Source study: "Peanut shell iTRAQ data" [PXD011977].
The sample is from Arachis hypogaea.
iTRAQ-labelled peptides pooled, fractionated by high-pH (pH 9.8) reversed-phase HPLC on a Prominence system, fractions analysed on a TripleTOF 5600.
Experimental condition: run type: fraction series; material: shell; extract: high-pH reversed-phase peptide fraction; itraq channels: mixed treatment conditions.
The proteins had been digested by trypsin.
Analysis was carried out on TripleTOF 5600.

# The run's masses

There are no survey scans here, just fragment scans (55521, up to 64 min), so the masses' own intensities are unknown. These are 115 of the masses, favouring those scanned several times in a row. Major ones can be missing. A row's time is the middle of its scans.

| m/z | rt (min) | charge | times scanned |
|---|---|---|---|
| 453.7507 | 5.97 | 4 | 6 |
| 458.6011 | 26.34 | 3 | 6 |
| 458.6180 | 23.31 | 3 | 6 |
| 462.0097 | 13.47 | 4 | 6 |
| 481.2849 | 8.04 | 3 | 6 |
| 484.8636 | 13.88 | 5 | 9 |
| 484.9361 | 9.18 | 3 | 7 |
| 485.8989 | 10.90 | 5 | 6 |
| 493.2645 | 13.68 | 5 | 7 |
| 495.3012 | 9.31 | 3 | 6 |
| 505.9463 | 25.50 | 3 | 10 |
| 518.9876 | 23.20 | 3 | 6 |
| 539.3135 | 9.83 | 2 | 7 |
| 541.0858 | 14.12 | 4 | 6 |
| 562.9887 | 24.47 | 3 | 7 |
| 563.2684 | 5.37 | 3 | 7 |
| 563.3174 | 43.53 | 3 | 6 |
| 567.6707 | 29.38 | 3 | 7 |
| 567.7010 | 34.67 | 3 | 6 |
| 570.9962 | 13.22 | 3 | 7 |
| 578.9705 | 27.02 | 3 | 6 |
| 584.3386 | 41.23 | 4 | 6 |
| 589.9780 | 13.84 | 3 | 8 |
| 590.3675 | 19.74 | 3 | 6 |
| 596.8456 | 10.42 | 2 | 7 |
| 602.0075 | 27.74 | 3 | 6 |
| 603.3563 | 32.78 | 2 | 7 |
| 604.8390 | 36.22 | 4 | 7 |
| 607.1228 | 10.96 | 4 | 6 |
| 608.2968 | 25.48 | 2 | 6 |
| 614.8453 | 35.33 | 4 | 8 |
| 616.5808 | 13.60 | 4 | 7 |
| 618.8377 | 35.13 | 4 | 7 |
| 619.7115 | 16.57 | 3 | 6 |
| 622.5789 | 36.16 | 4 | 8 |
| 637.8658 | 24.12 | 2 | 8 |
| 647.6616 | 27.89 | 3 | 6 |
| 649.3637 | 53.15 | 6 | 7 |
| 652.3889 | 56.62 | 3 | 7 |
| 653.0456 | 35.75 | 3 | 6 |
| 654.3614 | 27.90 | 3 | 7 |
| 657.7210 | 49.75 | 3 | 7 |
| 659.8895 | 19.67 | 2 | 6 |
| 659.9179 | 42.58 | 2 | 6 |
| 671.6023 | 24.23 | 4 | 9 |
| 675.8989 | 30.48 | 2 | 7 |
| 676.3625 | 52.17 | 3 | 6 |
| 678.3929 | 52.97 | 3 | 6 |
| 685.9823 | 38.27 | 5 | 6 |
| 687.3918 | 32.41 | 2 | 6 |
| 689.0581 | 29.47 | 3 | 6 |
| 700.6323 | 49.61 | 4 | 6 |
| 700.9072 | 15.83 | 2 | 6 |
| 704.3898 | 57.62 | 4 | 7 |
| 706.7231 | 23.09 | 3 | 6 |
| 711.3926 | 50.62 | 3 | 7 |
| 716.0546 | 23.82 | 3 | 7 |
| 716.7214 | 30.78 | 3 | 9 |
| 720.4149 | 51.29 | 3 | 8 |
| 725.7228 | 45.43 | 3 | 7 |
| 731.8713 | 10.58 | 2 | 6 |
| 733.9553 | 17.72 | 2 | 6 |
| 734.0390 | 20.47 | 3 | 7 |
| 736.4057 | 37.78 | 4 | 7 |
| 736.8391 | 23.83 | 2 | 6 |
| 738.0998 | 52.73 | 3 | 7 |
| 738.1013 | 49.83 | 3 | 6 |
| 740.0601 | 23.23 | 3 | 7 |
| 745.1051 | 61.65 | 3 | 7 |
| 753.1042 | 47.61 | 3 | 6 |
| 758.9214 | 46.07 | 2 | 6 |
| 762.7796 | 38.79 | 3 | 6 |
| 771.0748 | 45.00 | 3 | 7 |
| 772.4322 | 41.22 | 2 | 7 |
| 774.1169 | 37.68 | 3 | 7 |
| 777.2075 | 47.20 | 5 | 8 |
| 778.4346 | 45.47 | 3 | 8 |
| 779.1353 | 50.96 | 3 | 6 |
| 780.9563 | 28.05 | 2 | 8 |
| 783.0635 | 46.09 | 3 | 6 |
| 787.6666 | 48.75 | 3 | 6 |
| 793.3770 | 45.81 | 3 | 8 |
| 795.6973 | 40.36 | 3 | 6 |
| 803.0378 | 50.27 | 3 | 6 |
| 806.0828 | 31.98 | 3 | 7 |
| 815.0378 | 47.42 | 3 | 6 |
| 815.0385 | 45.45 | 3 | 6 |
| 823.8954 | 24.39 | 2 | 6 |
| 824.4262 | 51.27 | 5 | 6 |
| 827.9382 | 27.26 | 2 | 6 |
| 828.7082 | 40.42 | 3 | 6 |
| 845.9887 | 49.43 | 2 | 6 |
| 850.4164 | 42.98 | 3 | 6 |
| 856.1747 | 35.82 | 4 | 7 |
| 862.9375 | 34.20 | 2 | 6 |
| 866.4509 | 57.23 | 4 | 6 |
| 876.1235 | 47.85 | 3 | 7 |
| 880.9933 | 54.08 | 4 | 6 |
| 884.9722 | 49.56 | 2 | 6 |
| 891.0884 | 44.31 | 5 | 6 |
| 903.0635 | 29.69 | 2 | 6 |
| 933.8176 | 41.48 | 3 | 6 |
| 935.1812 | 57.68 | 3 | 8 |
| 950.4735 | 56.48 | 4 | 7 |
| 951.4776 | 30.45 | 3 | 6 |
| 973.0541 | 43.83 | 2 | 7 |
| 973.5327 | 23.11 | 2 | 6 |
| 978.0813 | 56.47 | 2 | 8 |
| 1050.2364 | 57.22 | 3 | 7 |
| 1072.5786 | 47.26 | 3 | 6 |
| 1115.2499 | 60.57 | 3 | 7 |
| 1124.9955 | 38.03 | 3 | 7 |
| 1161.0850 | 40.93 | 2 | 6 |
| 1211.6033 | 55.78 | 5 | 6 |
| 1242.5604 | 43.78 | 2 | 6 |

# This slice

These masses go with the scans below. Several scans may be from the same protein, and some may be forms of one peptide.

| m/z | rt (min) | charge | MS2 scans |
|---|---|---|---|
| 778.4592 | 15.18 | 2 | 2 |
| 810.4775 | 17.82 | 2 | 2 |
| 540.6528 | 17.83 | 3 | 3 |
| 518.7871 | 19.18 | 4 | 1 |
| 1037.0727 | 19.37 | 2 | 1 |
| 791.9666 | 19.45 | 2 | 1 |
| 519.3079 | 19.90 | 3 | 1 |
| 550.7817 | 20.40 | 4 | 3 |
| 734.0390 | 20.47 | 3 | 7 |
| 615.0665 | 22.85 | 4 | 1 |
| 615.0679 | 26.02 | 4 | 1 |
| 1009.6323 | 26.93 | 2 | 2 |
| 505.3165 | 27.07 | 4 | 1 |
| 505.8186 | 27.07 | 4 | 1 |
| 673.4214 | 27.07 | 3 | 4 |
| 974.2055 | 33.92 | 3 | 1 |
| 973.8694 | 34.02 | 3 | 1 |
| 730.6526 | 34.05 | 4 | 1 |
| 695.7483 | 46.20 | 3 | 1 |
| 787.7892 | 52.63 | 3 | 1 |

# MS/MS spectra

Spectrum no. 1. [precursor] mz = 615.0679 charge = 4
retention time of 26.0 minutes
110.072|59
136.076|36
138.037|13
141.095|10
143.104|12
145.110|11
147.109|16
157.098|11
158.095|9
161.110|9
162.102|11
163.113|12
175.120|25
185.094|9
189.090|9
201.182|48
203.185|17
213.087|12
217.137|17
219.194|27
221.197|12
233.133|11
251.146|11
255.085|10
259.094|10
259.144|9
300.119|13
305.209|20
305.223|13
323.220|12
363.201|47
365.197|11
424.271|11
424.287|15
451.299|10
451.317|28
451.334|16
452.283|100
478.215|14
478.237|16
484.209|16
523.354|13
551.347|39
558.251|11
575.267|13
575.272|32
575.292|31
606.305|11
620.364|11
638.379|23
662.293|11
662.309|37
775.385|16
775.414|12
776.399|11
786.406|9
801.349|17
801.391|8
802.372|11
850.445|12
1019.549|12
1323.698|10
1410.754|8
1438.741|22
Suggested sequence: (itraq8)-FVSPN(deam)SHHLNPFLSPDSTR
Conf.: 0.90
Ions assigned: 110.072 imm. H; 158.095 y1-NH3; 175.120 y1; 213.087 int PN(deam); 259.144 y2-NH3; 300.119 int SPN(deam); 305.209 whole tag; 363.201 y3; 424.287 a1; 452.283 b1; 523.354 a2; 551.347 b2; 558.251 y5-NH3; 575.272 y5; 606.305 b8++; 620.364 b3-H2O; 638.379 b3; 662.309 y6; 775.385 y7; 850.445 b5; 1438.741 b10

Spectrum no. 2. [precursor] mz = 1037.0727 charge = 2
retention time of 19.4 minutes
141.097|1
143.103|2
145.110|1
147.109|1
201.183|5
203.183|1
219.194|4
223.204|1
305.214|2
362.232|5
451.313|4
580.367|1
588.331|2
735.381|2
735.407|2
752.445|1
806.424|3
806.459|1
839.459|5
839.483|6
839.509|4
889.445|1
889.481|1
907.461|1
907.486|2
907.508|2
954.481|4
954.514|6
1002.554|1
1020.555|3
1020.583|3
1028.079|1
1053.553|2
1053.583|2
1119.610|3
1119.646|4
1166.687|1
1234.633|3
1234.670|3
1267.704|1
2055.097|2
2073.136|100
Suggested sequence: (itraq8)-GPEFATIVN(deam)SATEK(itraq8)
Conf.: 0.99
Ions assigned: 305.214 whole tag; 362.232 b1; 451.313 y1; 580.367 y2; 588.331 b3; 735.407 b4; 752.445 y4; 806.424 b5; 839.483 y5; 889.481 b6-H2O; 907.486 b6; 954.514 y6; 1002.554 b7-H2O; 1020.555 b7; 1028.079 precursor-H2O++; 1053.583 y7; 1119.646 b8; 1234.670 b9; 1267.704 y9; 2073.136 precursor

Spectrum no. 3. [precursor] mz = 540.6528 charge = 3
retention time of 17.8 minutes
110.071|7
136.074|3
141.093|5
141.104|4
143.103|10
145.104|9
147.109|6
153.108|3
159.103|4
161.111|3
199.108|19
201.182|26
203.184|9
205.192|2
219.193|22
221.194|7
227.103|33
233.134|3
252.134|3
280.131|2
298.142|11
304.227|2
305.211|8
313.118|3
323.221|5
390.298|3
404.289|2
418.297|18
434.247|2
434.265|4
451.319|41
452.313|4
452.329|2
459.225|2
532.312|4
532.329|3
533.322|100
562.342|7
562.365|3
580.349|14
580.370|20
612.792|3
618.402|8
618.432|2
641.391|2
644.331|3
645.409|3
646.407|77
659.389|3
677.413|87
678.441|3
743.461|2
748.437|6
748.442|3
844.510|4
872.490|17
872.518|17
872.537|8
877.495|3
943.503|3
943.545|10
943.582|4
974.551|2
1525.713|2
Suggested sequence: (itraq8)-LDLPEAPEK(itraq8)
Conf.: 0.99
Ions assigned: 199.108 int PE-CO; 227.103 int PE; 280.131 int PEA-H2O; 298.142 int PEA; 305.211 whole tag; 390.298 a1; 418.297 b1; 451.319 y1; 533.322 b2; 562.342 y2-H2O; 580.370 y2; 618.402 a3; 646.407 b3; 677.413 y3; 743.461 b4; 748.442 y4; 844.510 a5; 872.490 b5; 877.495 y5; 943.545 b6; 974.551 y6

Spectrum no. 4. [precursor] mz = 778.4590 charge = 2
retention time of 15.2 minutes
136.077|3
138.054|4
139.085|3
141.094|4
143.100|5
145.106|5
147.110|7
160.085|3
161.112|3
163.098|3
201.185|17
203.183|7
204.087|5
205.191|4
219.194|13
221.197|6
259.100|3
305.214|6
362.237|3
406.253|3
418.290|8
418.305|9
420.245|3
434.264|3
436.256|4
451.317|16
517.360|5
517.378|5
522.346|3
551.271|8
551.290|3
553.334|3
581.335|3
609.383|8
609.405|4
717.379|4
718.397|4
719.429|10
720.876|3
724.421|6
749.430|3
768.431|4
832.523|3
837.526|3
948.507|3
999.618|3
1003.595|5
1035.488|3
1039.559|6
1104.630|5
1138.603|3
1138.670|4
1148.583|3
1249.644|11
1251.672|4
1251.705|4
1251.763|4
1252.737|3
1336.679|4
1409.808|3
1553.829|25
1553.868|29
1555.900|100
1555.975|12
Suggested sequence: (itraq8)-LVSDLN(deam)SAK(itraq8)
Conf.: 0.85
Ions assigned: 305.214 whole tag; 418.290 b1; 451.317 y1; 517.360 b2; 522.346 y2; 609.383 y3; 719.429 b4; 724.421 y4; 832.523 b5; 1039.559 y7; 1138.603 y8; 1555.900 precursor

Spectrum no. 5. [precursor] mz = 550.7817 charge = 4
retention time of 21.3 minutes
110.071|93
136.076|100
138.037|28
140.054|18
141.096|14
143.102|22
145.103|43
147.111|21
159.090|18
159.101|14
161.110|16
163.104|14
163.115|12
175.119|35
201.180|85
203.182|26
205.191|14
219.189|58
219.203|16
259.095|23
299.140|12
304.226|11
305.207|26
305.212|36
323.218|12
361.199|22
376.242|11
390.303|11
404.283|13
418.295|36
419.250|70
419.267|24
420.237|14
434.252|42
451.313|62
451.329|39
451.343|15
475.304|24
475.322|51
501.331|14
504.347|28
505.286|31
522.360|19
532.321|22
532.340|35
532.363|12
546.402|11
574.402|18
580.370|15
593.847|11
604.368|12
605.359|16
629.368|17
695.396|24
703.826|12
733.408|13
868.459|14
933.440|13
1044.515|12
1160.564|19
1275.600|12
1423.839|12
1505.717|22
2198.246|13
Suggested sequence: (itraq8)-NLYVMDAAEGESN(deam)GLRR
Conf.: 0.85
Ions assigned: 136.076 imm. Y; 175.119 y1; 305.212 whole tag; 419.250 b1; 501.331 y4; 504.347 a2; 532.340 b2; 695.396 b3; 703.826 y13++; 1160.564 y11; 1275.600 y12; 1505.717 y14

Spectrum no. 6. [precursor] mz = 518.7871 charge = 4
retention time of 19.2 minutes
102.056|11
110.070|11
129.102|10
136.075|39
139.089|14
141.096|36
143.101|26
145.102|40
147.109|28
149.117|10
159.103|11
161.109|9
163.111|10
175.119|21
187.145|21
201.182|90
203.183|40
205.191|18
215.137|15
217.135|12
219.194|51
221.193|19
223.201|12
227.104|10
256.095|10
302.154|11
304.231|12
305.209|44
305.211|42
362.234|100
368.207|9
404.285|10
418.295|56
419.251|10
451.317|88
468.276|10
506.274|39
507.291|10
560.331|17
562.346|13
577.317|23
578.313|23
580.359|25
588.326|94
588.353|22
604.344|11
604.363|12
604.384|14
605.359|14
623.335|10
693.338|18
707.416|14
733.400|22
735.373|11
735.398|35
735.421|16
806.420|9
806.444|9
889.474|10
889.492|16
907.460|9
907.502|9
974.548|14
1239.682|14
Against scan 2, this peptide measures about 1.01 Da lighter. Shared peaks include scan 2's b1, b3, b4, y1 and y2.
Suggested sequence: (itraq8)-GPEFATIVNSATEK(itraq8)
Conf.: 0.90
Ions assigned: 102.056 imm. E; 305.211 whole tag; 362.234 b1; 451.317 y1; 560.331 a3; 562.346 y2-H2O; 580.359 y2; 588.326 b3; 735.398 b4; 735.421 y4-NH3; 889.474 b6-H2O

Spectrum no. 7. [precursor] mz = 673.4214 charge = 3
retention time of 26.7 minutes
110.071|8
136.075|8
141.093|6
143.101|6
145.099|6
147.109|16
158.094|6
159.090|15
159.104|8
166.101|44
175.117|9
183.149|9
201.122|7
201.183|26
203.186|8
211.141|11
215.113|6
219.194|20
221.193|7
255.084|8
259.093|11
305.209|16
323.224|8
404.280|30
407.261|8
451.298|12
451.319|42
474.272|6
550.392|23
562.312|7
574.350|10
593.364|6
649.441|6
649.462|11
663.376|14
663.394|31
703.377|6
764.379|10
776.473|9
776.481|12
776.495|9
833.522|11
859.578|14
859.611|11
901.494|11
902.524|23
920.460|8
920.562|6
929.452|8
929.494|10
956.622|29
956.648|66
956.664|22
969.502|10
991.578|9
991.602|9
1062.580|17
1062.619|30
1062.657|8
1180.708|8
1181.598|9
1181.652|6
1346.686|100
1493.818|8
Suggested sequence: (itraq8)-VSTALGSAAPPLVVK(itraq8)
Conf.: 0.99
Ions assigned: 404.280 b1; 451.319 y1; 550.392 y2; 574.350 b3-H2O; 649.462 y3; 663.394 b4; 776.481 b5; 859.578 y5; 902.524 b7-H2O; 956.648 y6; 991.578 b8; 1062.619 b9

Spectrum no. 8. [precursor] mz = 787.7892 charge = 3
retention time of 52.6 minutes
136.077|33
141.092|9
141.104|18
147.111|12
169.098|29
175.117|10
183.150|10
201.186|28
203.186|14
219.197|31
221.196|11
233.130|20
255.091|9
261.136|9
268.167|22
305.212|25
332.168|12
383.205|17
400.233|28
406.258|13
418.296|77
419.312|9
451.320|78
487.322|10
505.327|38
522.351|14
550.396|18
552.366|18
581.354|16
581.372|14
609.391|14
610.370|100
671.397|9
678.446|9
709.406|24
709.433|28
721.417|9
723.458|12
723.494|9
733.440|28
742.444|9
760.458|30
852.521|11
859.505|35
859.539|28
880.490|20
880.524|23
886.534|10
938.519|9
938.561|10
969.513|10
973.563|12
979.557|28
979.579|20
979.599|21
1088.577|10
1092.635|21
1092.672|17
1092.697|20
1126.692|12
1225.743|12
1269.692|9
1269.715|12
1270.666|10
Suggested sequence: (itraq8)-LTVN(deam)FVLPYASELSAK(itraq8)
Conf.: 0.95
Ions assigned: 136.077 imm. Y; 305.212 whole tag; 418.296 b1; 451.320 y1; 505.327 y2-NH3; 522.351 y2; 609.391 y3; 733.440 b4; 852.521 a5; 880.524 b5; 938.561 y6; 979.579 b6; 1092.672 b7; 1269.692 y9

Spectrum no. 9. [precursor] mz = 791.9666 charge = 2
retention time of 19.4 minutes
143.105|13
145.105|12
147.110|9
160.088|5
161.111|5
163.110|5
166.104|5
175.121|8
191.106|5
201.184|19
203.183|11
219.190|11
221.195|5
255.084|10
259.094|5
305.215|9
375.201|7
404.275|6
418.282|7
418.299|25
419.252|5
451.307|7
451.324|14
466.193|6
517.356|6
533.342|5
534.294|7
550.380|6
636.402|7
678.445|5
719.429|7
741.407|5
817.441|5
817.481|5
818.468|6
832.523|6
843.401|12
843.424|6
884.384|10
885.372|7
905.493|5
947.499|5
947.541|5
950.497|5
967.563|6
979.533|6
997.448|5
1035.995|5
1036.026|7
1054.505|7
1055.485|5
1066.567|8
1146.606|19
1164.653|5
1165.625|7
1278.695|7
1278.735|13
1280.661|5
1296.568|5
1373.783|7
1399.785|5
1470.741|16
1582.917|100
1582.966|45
Suggested sequence: (itraq8)-LVSDLN(deam)NAK(itraq8)
Conf.: 0.85
Ions assigned: 305.215 whole tag; 418.299 b1; 451.324 y1; 517.356 b2; 636.402 y3; 719.429 b4; 832.523 b5; 947.541 b6; 979.533 y6; 1066.567 y7; 1165.625 y8

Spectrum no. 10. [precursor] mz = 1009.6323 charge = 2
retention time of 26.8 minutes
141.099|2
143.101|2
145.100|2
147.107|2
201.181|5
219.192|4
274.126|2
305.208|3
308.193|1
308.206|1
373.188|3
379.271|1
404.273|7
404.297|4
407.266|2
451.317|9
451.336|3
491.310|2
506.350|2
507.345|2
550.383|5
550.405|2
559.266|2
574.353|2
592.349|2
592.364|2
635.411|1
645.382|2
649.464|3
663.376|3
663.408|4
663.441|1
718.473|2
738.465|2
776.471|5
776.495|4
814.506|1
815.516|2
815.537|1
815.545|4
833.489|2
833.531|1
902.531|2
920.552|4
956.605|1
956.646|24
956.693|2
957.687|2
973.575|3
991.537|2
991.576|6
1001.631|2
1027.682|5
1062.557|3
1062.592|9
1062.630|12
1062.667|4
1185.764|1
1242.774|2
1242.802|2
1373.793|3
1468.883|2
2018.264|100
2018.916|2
The same neutral mass as scan 7, at another charge and at about the same time. The peaks in common include scan 7's b4, b5, b8, y1, y2, y3 and y6.
Suggested sequence: (itraq8)-VSTALGSAAPPLVVK(itraq8)
Conf.: 0.99
Ions assigned: 407.266 int PPLV; 451.317 y1; 491.310 b2; 550.383 y2; 574.353 b3-H2O; 592.364 b3; 645.382 b4-H2O; 649.464 y3; 663.408 b4; 776.471 b5; 833.489 b6; 902.531 b7-H2O; 920.552 b7; 956.646 y6; 973.575 b8-H2O; 991.576 b8; 1027.682 y7; 1062.592 b9; 1185.764 y9; 1242.774 y10; 1468.883 b13

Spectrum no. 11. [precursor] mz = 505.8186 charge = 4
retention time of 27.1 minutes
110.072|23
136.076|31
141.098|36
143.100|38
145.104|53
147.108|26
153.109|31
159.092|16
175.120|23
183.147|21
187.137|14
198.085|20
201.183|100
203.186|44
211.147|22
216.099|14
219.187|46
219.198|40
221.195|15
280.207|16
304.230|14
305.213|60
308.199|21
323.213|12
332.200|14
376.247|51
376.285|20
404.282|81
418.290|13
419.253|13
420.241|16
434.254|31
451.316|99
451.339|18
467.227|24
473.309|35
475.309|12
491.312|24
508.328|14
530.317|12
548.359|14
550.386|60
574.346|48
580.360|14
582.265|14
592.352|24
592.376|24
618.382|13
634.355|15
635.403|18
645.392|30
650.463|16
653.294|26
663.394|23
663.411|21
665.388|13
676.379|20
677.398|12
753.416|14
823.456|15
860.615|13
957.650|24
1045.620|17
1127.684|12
Suggested sequence: (itraq8)-VSTALGSAAPPLVVK(itraq8) via the M+2 peak
Conf.: 0.85
Ions assigned: 305.213 whole tag; 376.285 a1; 404.282 b1; 451.316 y1; 491.312 b2; 550.386 y2; 574.346 b3-H2O; 592.352 b3; 635.403 a4; 645.392 b4-H2O; 663.394 b4

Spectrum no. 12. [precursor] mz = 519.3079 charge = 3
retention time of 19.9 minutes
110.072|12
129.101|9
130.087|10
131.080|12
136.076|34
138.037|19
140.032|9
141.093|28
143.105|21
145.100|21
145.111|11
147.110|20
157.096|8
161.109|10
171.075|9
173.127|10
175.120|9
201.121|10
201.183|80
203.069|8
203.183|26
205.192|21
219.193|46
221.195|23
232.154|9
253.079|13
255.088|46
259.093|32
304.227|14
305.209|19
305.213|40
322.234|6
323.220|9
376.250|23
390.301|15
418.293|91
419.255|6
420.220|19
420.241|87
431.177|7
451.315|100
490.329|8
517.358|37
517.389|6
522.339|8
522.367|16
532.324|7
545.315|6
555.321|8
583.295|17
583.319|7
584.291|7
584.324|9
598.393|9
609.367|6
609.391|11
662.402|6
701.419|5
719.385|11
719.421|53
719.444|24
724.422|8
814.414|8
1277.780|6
Same neutral mass as scan 4, at another charge, but 5 min later. Recurring here: scan 4's b1, b2, b4, y1, y3 and y4.
Suggested sequence: (itraq8)-LVSDLN(deam)SAK(itraq8)
Conf.: 0.98
Ions assigned: 305.213 whole tag; 390.301 a1; 418.293 b1; 419.255 y5++; 431.177 int SDLN(deam); 451.315 y1; 517.358 b2; 609.391 y3; 701.419 b4-H2O; 719.421 b4; 724.422 y4

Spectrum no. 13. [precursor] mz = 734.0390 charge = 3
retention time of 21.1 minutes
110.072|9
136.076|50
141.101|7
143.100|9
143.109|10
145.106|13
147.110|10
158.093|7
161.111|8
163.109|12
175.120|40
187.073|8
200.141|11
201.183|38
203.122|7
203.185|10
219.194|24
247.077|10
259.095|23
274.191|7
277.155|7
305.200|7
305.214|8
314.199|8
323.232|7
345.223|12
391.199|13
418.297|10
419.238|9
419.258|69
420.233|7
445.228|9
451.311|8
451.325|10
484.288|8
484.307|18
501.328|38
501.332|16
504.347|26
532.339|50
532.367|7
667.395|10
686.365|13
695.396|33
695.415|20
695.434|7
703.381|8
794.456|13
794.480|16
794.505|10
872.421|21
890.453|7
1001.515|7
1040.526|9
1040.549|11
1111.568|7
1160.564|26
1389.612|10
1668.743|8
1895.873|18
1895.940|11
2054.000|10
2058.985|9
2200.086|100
Same neutral mass as scan 5, in a different charge state and at about the same time. Recurring here: scan 5's b1, b2, b3, y1, y4 and y11.
Suggested sequence: (itraq8)-NLYVMDAAEGESN(deam)GLRR
Conf.: 0.99
Ions assigned: 136.076 imm. Y; 158.093 y1-NH3; 175.120 y1; 187.073 int DA; 247.077 int MD; 277.155 int LY; 305.214 whole tag; 314.199 y2-NH3; 419.258 b1; 445.228 y8++; 484.307 y4-NH3; 501.328 y4; 504.347 a2; 532.339 b2; 667.395 a3; 686.365 y6-NH3; 695.396 b3; 703.381 y6; 794.480 b4; 872.421 y8-NH3; 1040.549 b6; 1111.568 b7; 1160.564 y11; 1389.612 y13-NH3; 1668.743 y15; 2200.086 precursor

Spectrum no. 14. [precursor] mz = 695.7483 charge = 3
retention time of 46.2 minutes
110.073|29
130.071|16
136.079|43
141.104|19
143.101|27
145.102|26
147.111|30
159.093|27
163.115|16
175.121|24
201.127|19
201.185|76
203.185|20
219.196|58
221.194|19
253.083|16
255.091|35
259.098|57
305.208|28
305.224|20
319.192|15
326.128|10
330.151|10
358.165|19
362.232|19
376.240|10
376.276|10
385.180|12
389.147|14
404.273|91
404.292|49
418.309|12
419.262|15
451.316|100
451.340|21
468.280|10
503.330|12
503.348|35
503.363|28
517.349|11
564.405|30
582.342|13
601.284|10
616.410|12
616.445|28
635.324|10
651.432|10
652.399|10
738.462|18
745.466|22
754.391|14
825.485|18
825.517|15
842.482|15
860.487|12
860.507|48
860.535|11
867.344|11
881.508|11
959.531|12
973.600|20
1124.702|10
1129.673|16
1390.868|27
Suggested sequence: (itraq8)-VVLEN(deam)LSSLSSSLK(itraq8)
Conf.: 0.99
Ions assigned: 404.273 b1; 451.316 y1; 503.348 b2; 564.405 y2; 616.445 b3; 651.432 y3; 738.462 y4; 745.466 b4; 825.485 y5; 842.482 b5-H2O; 860.507 b5; 973.600 b6

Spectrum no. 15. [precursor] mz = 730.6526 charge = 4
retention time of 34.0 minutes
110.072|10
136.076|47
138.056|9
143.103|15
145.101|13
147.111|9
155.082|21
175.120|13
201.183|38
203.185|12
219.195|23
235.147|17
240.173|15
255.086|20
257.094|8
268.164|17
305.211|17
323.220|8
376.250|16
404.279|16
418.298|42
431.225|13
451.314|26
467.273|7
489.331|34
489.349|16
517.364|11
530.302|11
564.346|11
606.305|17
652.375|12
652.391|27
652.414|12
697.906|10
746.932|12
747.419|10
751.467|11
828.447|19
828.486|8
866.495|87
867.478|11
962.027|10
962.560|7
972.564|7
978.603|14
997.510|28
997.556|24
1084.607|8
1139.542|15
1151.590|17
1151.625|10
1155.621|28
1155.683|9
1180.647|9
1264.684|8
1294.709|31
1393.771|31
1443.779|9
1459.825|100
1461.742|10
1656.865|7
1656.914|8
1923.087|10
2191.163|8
Suggested sequence: (itraq8)-IAYVDMPGIYVVNSDGSNLRK(itraq8)
Conf.: 0.99
Ions assigned: 136.076 imm. Y; 268.164 int PGI; 305.211 whole tag; 418.298 b1; 431.225 int PGIY; 451.314 y1; 489.331 b2; 652.391 b3; 746.932 y11++; 751.467 b4; 828.447 y12++; 866.495 b5; 962.027 y15++; 978.603 y6; 1151.590 b8; 1180.647 y8; 1264.684 b9; 1294.709 y9; 1393.771 y10; 1923.087 y15

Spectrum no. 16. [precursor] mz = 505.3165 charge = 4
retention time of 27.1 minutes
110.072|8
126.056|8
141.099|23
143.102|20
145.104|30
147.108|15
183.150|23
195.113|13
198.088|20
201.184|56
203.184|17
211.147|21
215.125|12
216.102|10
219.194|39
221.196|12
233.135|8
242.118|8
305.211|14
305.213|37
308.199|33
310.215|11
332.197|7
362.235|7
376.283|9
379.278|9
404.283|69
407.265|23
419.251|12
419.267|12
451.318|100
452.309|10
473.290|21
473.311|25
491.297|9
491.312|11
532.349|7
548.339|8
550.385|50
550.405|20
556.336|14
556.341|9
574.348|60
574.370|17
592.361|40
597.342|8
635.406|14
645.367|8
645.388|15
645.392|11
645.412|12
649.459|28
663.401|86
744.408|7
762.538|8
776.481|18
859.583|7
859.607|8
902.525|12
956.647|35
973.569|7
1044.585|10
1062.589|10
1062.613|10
The same neutral mass as scan 7, in a different charge state and at about the same time. The peaks in common include scan 7's b4, b5, b9, y1, y2, y3, y5 and y6.
Suggested sequence: (itraq8)-VSTALGSAAPPLVVK(itraq8)
Conf.: 0.99
Ions assigned: 195.113 int PP; 305.213 whole tag; 308.199 int PPL; 310.215 int PLV; 376.283 a1; 404.283 b1; 407.265 int PPLV; 451.318 y1; 473.311 b2-H2O; 491.312 b2; 550.385 y2; 574.348 b3-H2O; 592.361 b3; 635.406 a4; 645.388 b4-H2O; 649.459 y3; 663.401 b4; 762.538 y4; 776.481 b5; 859.583 y5; 902.525 b7-H2O; 956.647 y6; 973.569 b8-H2O; 1044.585 b9-H2O; 1062.613 b9

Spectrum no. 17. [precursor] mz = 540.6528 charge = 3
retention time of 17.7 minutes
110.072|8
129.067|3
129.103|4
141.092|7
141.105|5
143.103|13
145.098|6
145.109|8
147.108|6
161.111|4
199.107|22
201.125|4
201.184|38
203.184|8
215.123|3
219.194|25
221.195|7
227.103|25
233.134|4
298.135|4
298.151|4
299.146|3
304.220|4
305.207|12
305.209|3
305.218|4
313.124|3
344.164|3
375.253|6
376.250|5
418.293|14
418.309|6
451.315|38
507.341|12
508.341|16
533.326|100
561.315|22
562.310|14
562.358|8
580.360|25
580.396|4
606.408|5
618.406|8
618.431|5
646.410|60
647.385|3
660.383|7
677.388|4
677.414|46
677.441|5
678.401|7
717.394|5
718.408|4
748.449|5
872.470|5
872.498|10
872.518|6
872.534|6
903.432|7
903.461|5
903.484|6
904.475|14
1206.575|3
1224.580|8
The same precursor as scan 3 and at about the same time. Recurring here: that scan's b1, b2, b3, b5, y1, y2, y3 and y4.
Suggested sequence: (itraq8)-LDLPEAPEK(itraq8)
Conf.: 0.99
Ions assigned: 199.107 int PE-CO; 227.103 int PE; 418.293 b1; 451.315 y1; 533.326 b2; 562.358 y2-H2O; 580.360 y2; 618.406 a3; 646.410 b3; 660.383 y3-NH3; 677.414 y3; 748.449 y4; 872.498 b5

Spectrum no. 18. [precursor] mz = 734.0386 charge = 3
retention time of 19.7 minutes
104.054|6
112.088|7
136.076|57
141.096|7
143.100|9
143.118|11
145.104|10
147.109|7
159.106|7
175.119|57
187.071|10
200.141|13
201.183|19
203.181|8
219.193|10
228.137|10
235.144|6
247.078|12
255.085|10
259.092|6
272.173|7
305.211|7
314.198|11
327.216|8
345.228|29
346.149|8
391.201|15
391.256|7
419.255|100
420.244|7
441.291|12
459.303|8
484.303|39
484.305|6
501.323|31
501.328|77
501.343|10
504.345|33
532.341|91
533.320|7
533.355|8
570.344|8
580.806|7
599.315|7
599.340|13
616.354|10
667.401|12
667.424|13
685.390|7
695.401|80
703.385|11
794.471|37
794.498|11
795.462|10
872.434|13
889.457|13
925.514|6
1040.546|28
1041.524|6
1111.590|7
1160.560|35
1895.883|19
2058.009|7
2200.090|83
Same precursor as scan 13. Shared peaks include that scan's b3, b4, b6, b7, y1, y4, y6 and y11.
Suggested sequence: (itraq8)-NLYVMDAAEGESN(deam)GLRR
Conf.: 0.99
Ions assigned: 104.054 imm. M; 112.088 imm. R-NH3; 136.076 imm. Y; 175.119 y1; 187.071 int DA; 305.211 whole tag; 314.198 y2-NH3; 327.216 int GLR; 391.256 a1; 419.255 b1; 484.303 y4-NH3; 501.328 y4; 504.345 a2; 532.341 b2; 599.315 y5-NH3; 616.354 y5; 667.401 a3; 695.401 b3; 703.385 y6; 794.471 b4; 872.434 y8-NH3; 889.457 y8; 925.514 b5; 1040.546 b6; 1111.590 b7; 1160.560 y11; 2200.090 precursor

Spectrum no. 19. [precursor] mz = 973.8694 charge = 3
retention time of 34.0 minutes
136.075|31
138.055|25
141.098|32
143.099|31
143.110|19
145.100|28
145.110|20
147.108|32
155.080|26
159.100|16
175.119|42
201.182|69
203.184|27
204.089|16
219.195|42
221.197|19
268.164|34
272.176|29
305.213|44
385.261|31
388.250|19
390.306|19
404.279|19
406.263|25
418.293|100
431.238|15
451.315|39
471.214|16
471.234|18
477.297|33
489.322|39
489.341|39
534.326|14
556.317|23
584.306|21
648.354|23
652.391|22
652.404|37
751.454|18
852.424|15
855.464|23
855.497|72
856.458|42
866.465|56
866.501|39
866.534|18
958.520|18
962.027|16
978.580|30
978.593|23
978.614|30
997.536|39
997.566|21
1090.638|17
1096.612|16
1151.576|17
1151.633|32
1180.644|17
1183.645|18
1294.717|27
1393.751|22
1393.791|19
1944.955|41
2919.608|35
Same neutral mass as scan 15, at another charge and at about the same time. The peaks in common include that scan's b5, b8, y1, y6, y8, y9, y10 and y15++.
Suggested sequence: (itraq8)-IAYVDMPGIYVVNSDGSNLRK(itraq8)
Conf.: 0.99
Ions assigned: 136.075 imm. Y; 268.164 int PGI; 305.213 whole tag; 390.306 a1; 418.293 b1; 451.315 y1; 489.341 b2; 652.391 b3; 751.454 b4; 866.501 b5; 962.027 y15++; 978.593 y6; 997.536 b6; 1151.576 b8; 1180.644 y8; 1294.717 y9; 1393.751 y10
Likely co-fragmented peptide: (itraq8)-TAGNLSQLPPFELPR (2+), giving 175.119 y1; 477.297 b2; 648.354 b4; 855.464 y7; 1096.612 y9; 1183.645 y10

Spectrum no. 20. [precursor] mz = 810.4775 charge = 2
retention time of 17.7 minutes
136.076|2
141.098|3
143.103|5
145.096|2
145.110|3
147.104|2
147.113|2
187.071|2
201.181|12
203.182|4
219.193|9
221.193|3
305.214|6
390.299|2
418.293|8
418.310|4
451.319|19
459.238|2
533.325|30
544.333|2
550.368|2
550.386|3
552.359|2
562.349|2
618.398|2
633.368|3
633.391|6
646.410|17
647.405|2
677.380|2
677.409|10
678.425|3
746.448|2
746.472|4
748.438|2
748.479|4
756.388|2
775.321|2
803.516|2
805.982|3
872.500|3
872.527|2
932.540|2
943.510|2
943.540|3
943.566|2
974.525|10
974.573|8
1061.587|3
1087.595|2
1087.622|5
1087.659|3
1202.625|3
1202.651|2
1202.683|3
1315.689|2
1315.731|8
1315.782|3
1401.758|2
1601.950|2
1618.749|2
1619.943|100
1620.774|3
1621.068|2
Same neutral mass as scan 3, in a different charge state and at about the same time. The peaks in common include scan 3's b1, b2, b3, b5, b6, y1, y3 and y4.
Suggested sequence: (itraq8)-LDLPEAPEK(itraq8)
Conf.: 0.99
Ions assigned: 305.214 whole tag; 390.299 a1; 418.293 b1; 451.319 y1; 533.325 b2; 562.349 y2-H2O; 646.410 b3; 677.409 y3; 748.438 y4; 872.500 b5; 943.540 b6; 1087.622 y7; 1202.651 y8; 1619.943 precursor

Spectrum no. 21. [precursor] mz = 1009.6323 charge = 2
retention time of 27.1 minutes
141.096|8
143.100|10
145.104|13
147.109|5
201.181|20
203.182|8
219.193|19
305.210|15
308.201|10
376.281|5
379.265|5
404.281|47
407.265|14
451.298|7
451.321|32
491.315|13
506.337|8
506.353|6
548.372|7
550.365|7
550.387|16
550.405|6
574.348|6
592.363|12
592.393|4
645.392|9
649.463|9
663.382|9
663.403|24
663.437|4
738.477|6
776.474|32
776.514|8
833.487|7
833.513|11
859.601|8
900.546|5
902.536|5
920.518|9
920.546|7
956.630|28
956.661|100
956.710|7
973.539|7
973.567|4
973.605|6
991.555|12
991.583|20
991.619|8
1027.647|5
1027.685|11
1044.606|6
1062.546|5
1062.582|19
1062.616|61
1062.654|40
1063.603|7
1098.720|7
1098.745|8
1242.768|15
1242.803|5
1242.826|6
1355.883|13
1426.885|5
Same precursor as scan 10 and at about the same time. Recurring here: that scan's b8, b9, y1, y2, y3, y6, y7 and y10.
Suggested sequence: (itraq8)-VSTALGSAAPPLVVK(itraq8)
Conf.: 0.99
Ions assigned: 376.281 a1; 404.281 b1; 407.265 int PPLV; 451.321 y1; 491.315 b2; 506.337 int PPLVV; 550.387 y2; 574.348 b3-H2O; 592.363 b3; 645.392 b4-H2O; 649.463 y3; 663.403 b4; 776.474 b5; 833.513 b6; 859.601 y5; 902.536 b7-H2O; 920.546 b7; 956.630 y6; 973.567 b8-H2O; 991.583 b8; 1027.685 y7; 1044.606 b9-H2O; 1062.616 b9; 1098.720 y8; 1242.768 y10; 1355.883 y11; 1426.885 y12

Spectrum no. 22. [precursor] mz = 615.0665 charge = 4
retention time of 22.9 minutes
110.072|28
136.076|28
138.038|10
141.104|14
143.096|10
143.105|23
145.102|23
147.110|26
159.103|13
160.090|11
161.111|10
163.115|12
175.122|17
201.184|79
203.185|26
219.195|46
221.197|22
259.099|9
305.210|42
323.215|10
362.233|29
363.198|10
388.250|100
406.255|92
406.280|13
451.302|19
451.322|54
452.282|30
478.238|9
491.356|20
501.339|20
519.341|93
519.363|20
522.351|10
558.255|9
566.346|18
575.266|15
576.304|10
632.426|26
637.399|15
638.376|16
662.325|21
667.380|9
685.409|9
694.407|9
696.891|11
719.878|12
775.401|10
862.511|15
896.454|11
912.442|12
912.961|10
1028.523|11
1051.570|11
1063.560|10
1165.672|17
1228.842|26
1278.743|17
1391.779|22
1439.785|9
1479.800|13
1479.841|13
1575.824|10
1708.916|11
Suggested sequence: (itraq8)-FVSPN(deam)SHHLNPFLSPDSTR
Conf.: 0.30
Other contenders: (itraq8)-FVSPNSHHLN(deam)PFLSPDSTR [0.20]
Positional isomers that this scan does not fully resolve.
Ions assigned under the best match: 110.072 imm. H; 175.122 y1; 363.198 y3; 452.282 b1; 558.255 y5-NH3; 638.376 b3; 719.878 b10++; 775.401 y7

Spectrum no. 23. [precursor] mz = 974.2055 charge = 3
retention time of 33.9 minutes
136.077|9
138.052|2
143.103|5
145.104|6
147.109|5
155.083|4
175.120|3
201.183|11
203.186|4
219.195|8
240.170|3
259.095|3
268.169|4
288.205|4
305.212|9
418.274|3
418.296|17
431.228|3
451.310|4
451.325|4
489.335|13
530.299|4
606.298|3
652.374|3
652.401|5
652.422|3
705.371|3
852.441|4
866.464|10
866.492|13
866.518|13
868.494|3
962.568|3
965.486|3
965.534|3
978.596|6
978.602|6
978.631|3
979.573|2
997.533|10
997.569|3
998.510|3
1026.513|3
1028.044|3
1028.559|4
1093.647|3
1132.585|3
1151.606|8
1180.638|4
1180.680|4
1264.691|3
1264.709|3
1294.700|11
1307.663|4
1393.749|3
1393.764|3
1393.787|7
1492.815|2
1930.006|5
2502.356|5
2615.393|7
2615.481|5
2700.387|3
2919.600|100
Suggested sequence: (itraq8)-IAYVDMPGIYVVNSDGSNLRK(itraq8) via the M+1 peak
Conf.: 0.99
Ions assigned: 136.077 imm. Y; 305.212 whole tag; 418.296 b1; 431.228 int PGIY; 451.325 y1; 489.335 b2; 530.299 int PGIYV; 652.401 b3; 866.492 b5; 978.602 y6; 997.533 b6; 1151.606 b8; 1180.638 y8; 1264.691 b9; 1294.700 y9; 1393.764 y10; 1492.815 y11; 2919.600 precursor

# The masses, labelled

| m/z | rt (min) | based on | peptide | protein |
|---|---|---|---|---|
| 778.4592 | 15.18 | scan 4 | (itraq8)-LVSDLN(deam)SAK(itraq8) | a variant or close relative of Triosephosphate isomerase (A0A444YP41) |
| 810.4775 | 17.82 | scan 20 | (itraq8)-LDLPEAPEK(itraq8) | Dolichyl-diphosphooligosaccharide--protein glycosyltransferase subunit 2 (A0A445EFV7) |
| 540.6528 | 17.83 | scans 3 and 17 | (itraq8)-LDLPEAPEK(itraq8) | Dolichyl-diphosphooligosaccharide--protein glycosyltransferase subunit 2 (A0A445EFV7) |
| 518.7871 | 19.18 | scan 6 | (itraq8)-GPEFATIVNSATEK(itraq8) | Triosephosphate isomerase (A0A444YP41) |
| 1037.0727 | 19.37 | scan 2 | (itraq8)-GPEFATIVN(deam)SATEK(itraq8) | Triosephosphate isomerase (A0A444YP41) |
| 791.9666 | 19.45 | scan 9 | (itraq8)-LVSDLN(deam)NAK(itraq8) | Triosephosphate isomerase (A0A444YP41) |
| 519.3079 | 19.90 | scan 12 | (itraq8)-LVSDLN(deam)SAK(itraq8) | a variant or close relative of Triosephosphate isomerase (A0A444YP41) |
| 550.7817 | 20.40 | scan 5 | (itraq8)-NLYVMDAAEGESN(deam)GLRR | Dipeptidylpeptidase IV N-terminal domain-containing protein (A0A445BT13) |
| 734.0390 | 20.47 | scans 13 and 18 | (itraq8)-NLYVMDAAEGESN(deam)GLRR | Dipeptidylpeptidase IV N-terminal domain-containing protein (A0A445BT13) |
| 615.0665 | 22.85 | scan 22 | (itraq8)-FVSPN(deam)SHHLNPFLSPDSTR (only a guess) | Dipeptidylpeptidase IV N-terminal domain-containing protein (A0A445BT13), if the peptide is right |
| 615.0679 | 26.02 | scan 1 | (itraq8)-FVSPN(deam)SHHLNPFLSPDSTR | Dipeptidylpeptidase IV N-terminal domain-containing protein (A0A445BT13) |
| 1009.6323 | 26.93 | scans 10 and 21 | (itraq8)-VSTALGSAAPPLVVK(itraq8) | Dolichyl-diphosphooligosaccharide--protein glycosyltransferase subunit 2 (A0A445EFV7) |
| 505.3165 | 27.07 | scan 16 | (itraq8)-VSTALGSAAPPLVVK(itraq8) | Dolichyl-diphosphooligosaccharide--protein glycosyltransferase subunit 2 (A0A445EFV7) |
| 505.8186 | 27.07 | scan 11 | (itraq8)-VSTALGSAAPPLVVK(itraq8) via the M+2 peak | Dolichyl-diphosphooligosaccharide--protein glycosyltransferase subunit 2 (A0A445EFV7) |
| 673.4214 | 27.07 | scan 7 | (itraq8)-VSTALGSAAPPLVVK(itraq8) | Dolichyl-diphosphooligosaccharide--protein glycosyltransferase subunit 2 (A0A445EFV7) |
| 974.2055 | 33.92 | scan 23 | (itraq8)-IAYVDMPGIYVVNSDGSNLRK(itraq8) via the M+1 peak | Dipeptidylpeptidase IV N-terminal domain-containing protein (A0A445BT13) |
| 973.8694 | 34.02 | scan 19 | (itraq8)-IAYVDMPGIYVVNSDGSNLRK(itraq8) | Dipeptidylpeptidase IV N-terminal domain-containing protein (A0A445BT13) |
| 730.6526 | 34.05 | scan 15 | (itraq8)-IAYVDMPGIYVVNSDGSNLRK(itraq8) | Dipeptidylpeptidase IV N-terminal domain-containing protein (A0A445BT13) |
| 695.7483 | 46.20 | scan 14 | (itraq8)-VVLEN(deam)LSSLSSSLK(itraq8) | Dolichyl-diphosphooligosaccharide--protein glycosyltransferase subunit 2 (A0A445EFV7) |
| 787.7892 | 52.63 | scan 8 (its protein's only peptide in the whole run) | (itraq8)-LTVN(deam)FVLPYASELSAK(itraq8) | ATP synthase subunit delta', mitochondrial (A0A6B9V7J1) (rests on one peptide) |

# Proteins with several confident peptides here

- Scans 1, 5, 13, 15, 18, 19 and 23: 3 peptides of Dipeptidylpeptidase IV N-terminal domain-containing protein (Ahy_A08g038268, A0A445BT13). These scans cover residues 353-371, 420-440 and 521-537 of its 703 residues. Scan 22 may belong here too.
- Scans 2, 4, 6, 9 and 12: 3 peptides of Triosephosphate isomerase (Ahy_B06g082725, A0A444YP41) or of its close relatives.
- Scans 3, 7, 10, 11, 14, 16, 17, 20 and 21: 3 peptides of Dolichyl-diphosphooligosaccharide--protein glycosyltransferase subunit 2 (Ahy_A02g009127, A0A445EFV7). These scans cover residues 84-97, 379-393 and 595-603 of its 736 residues.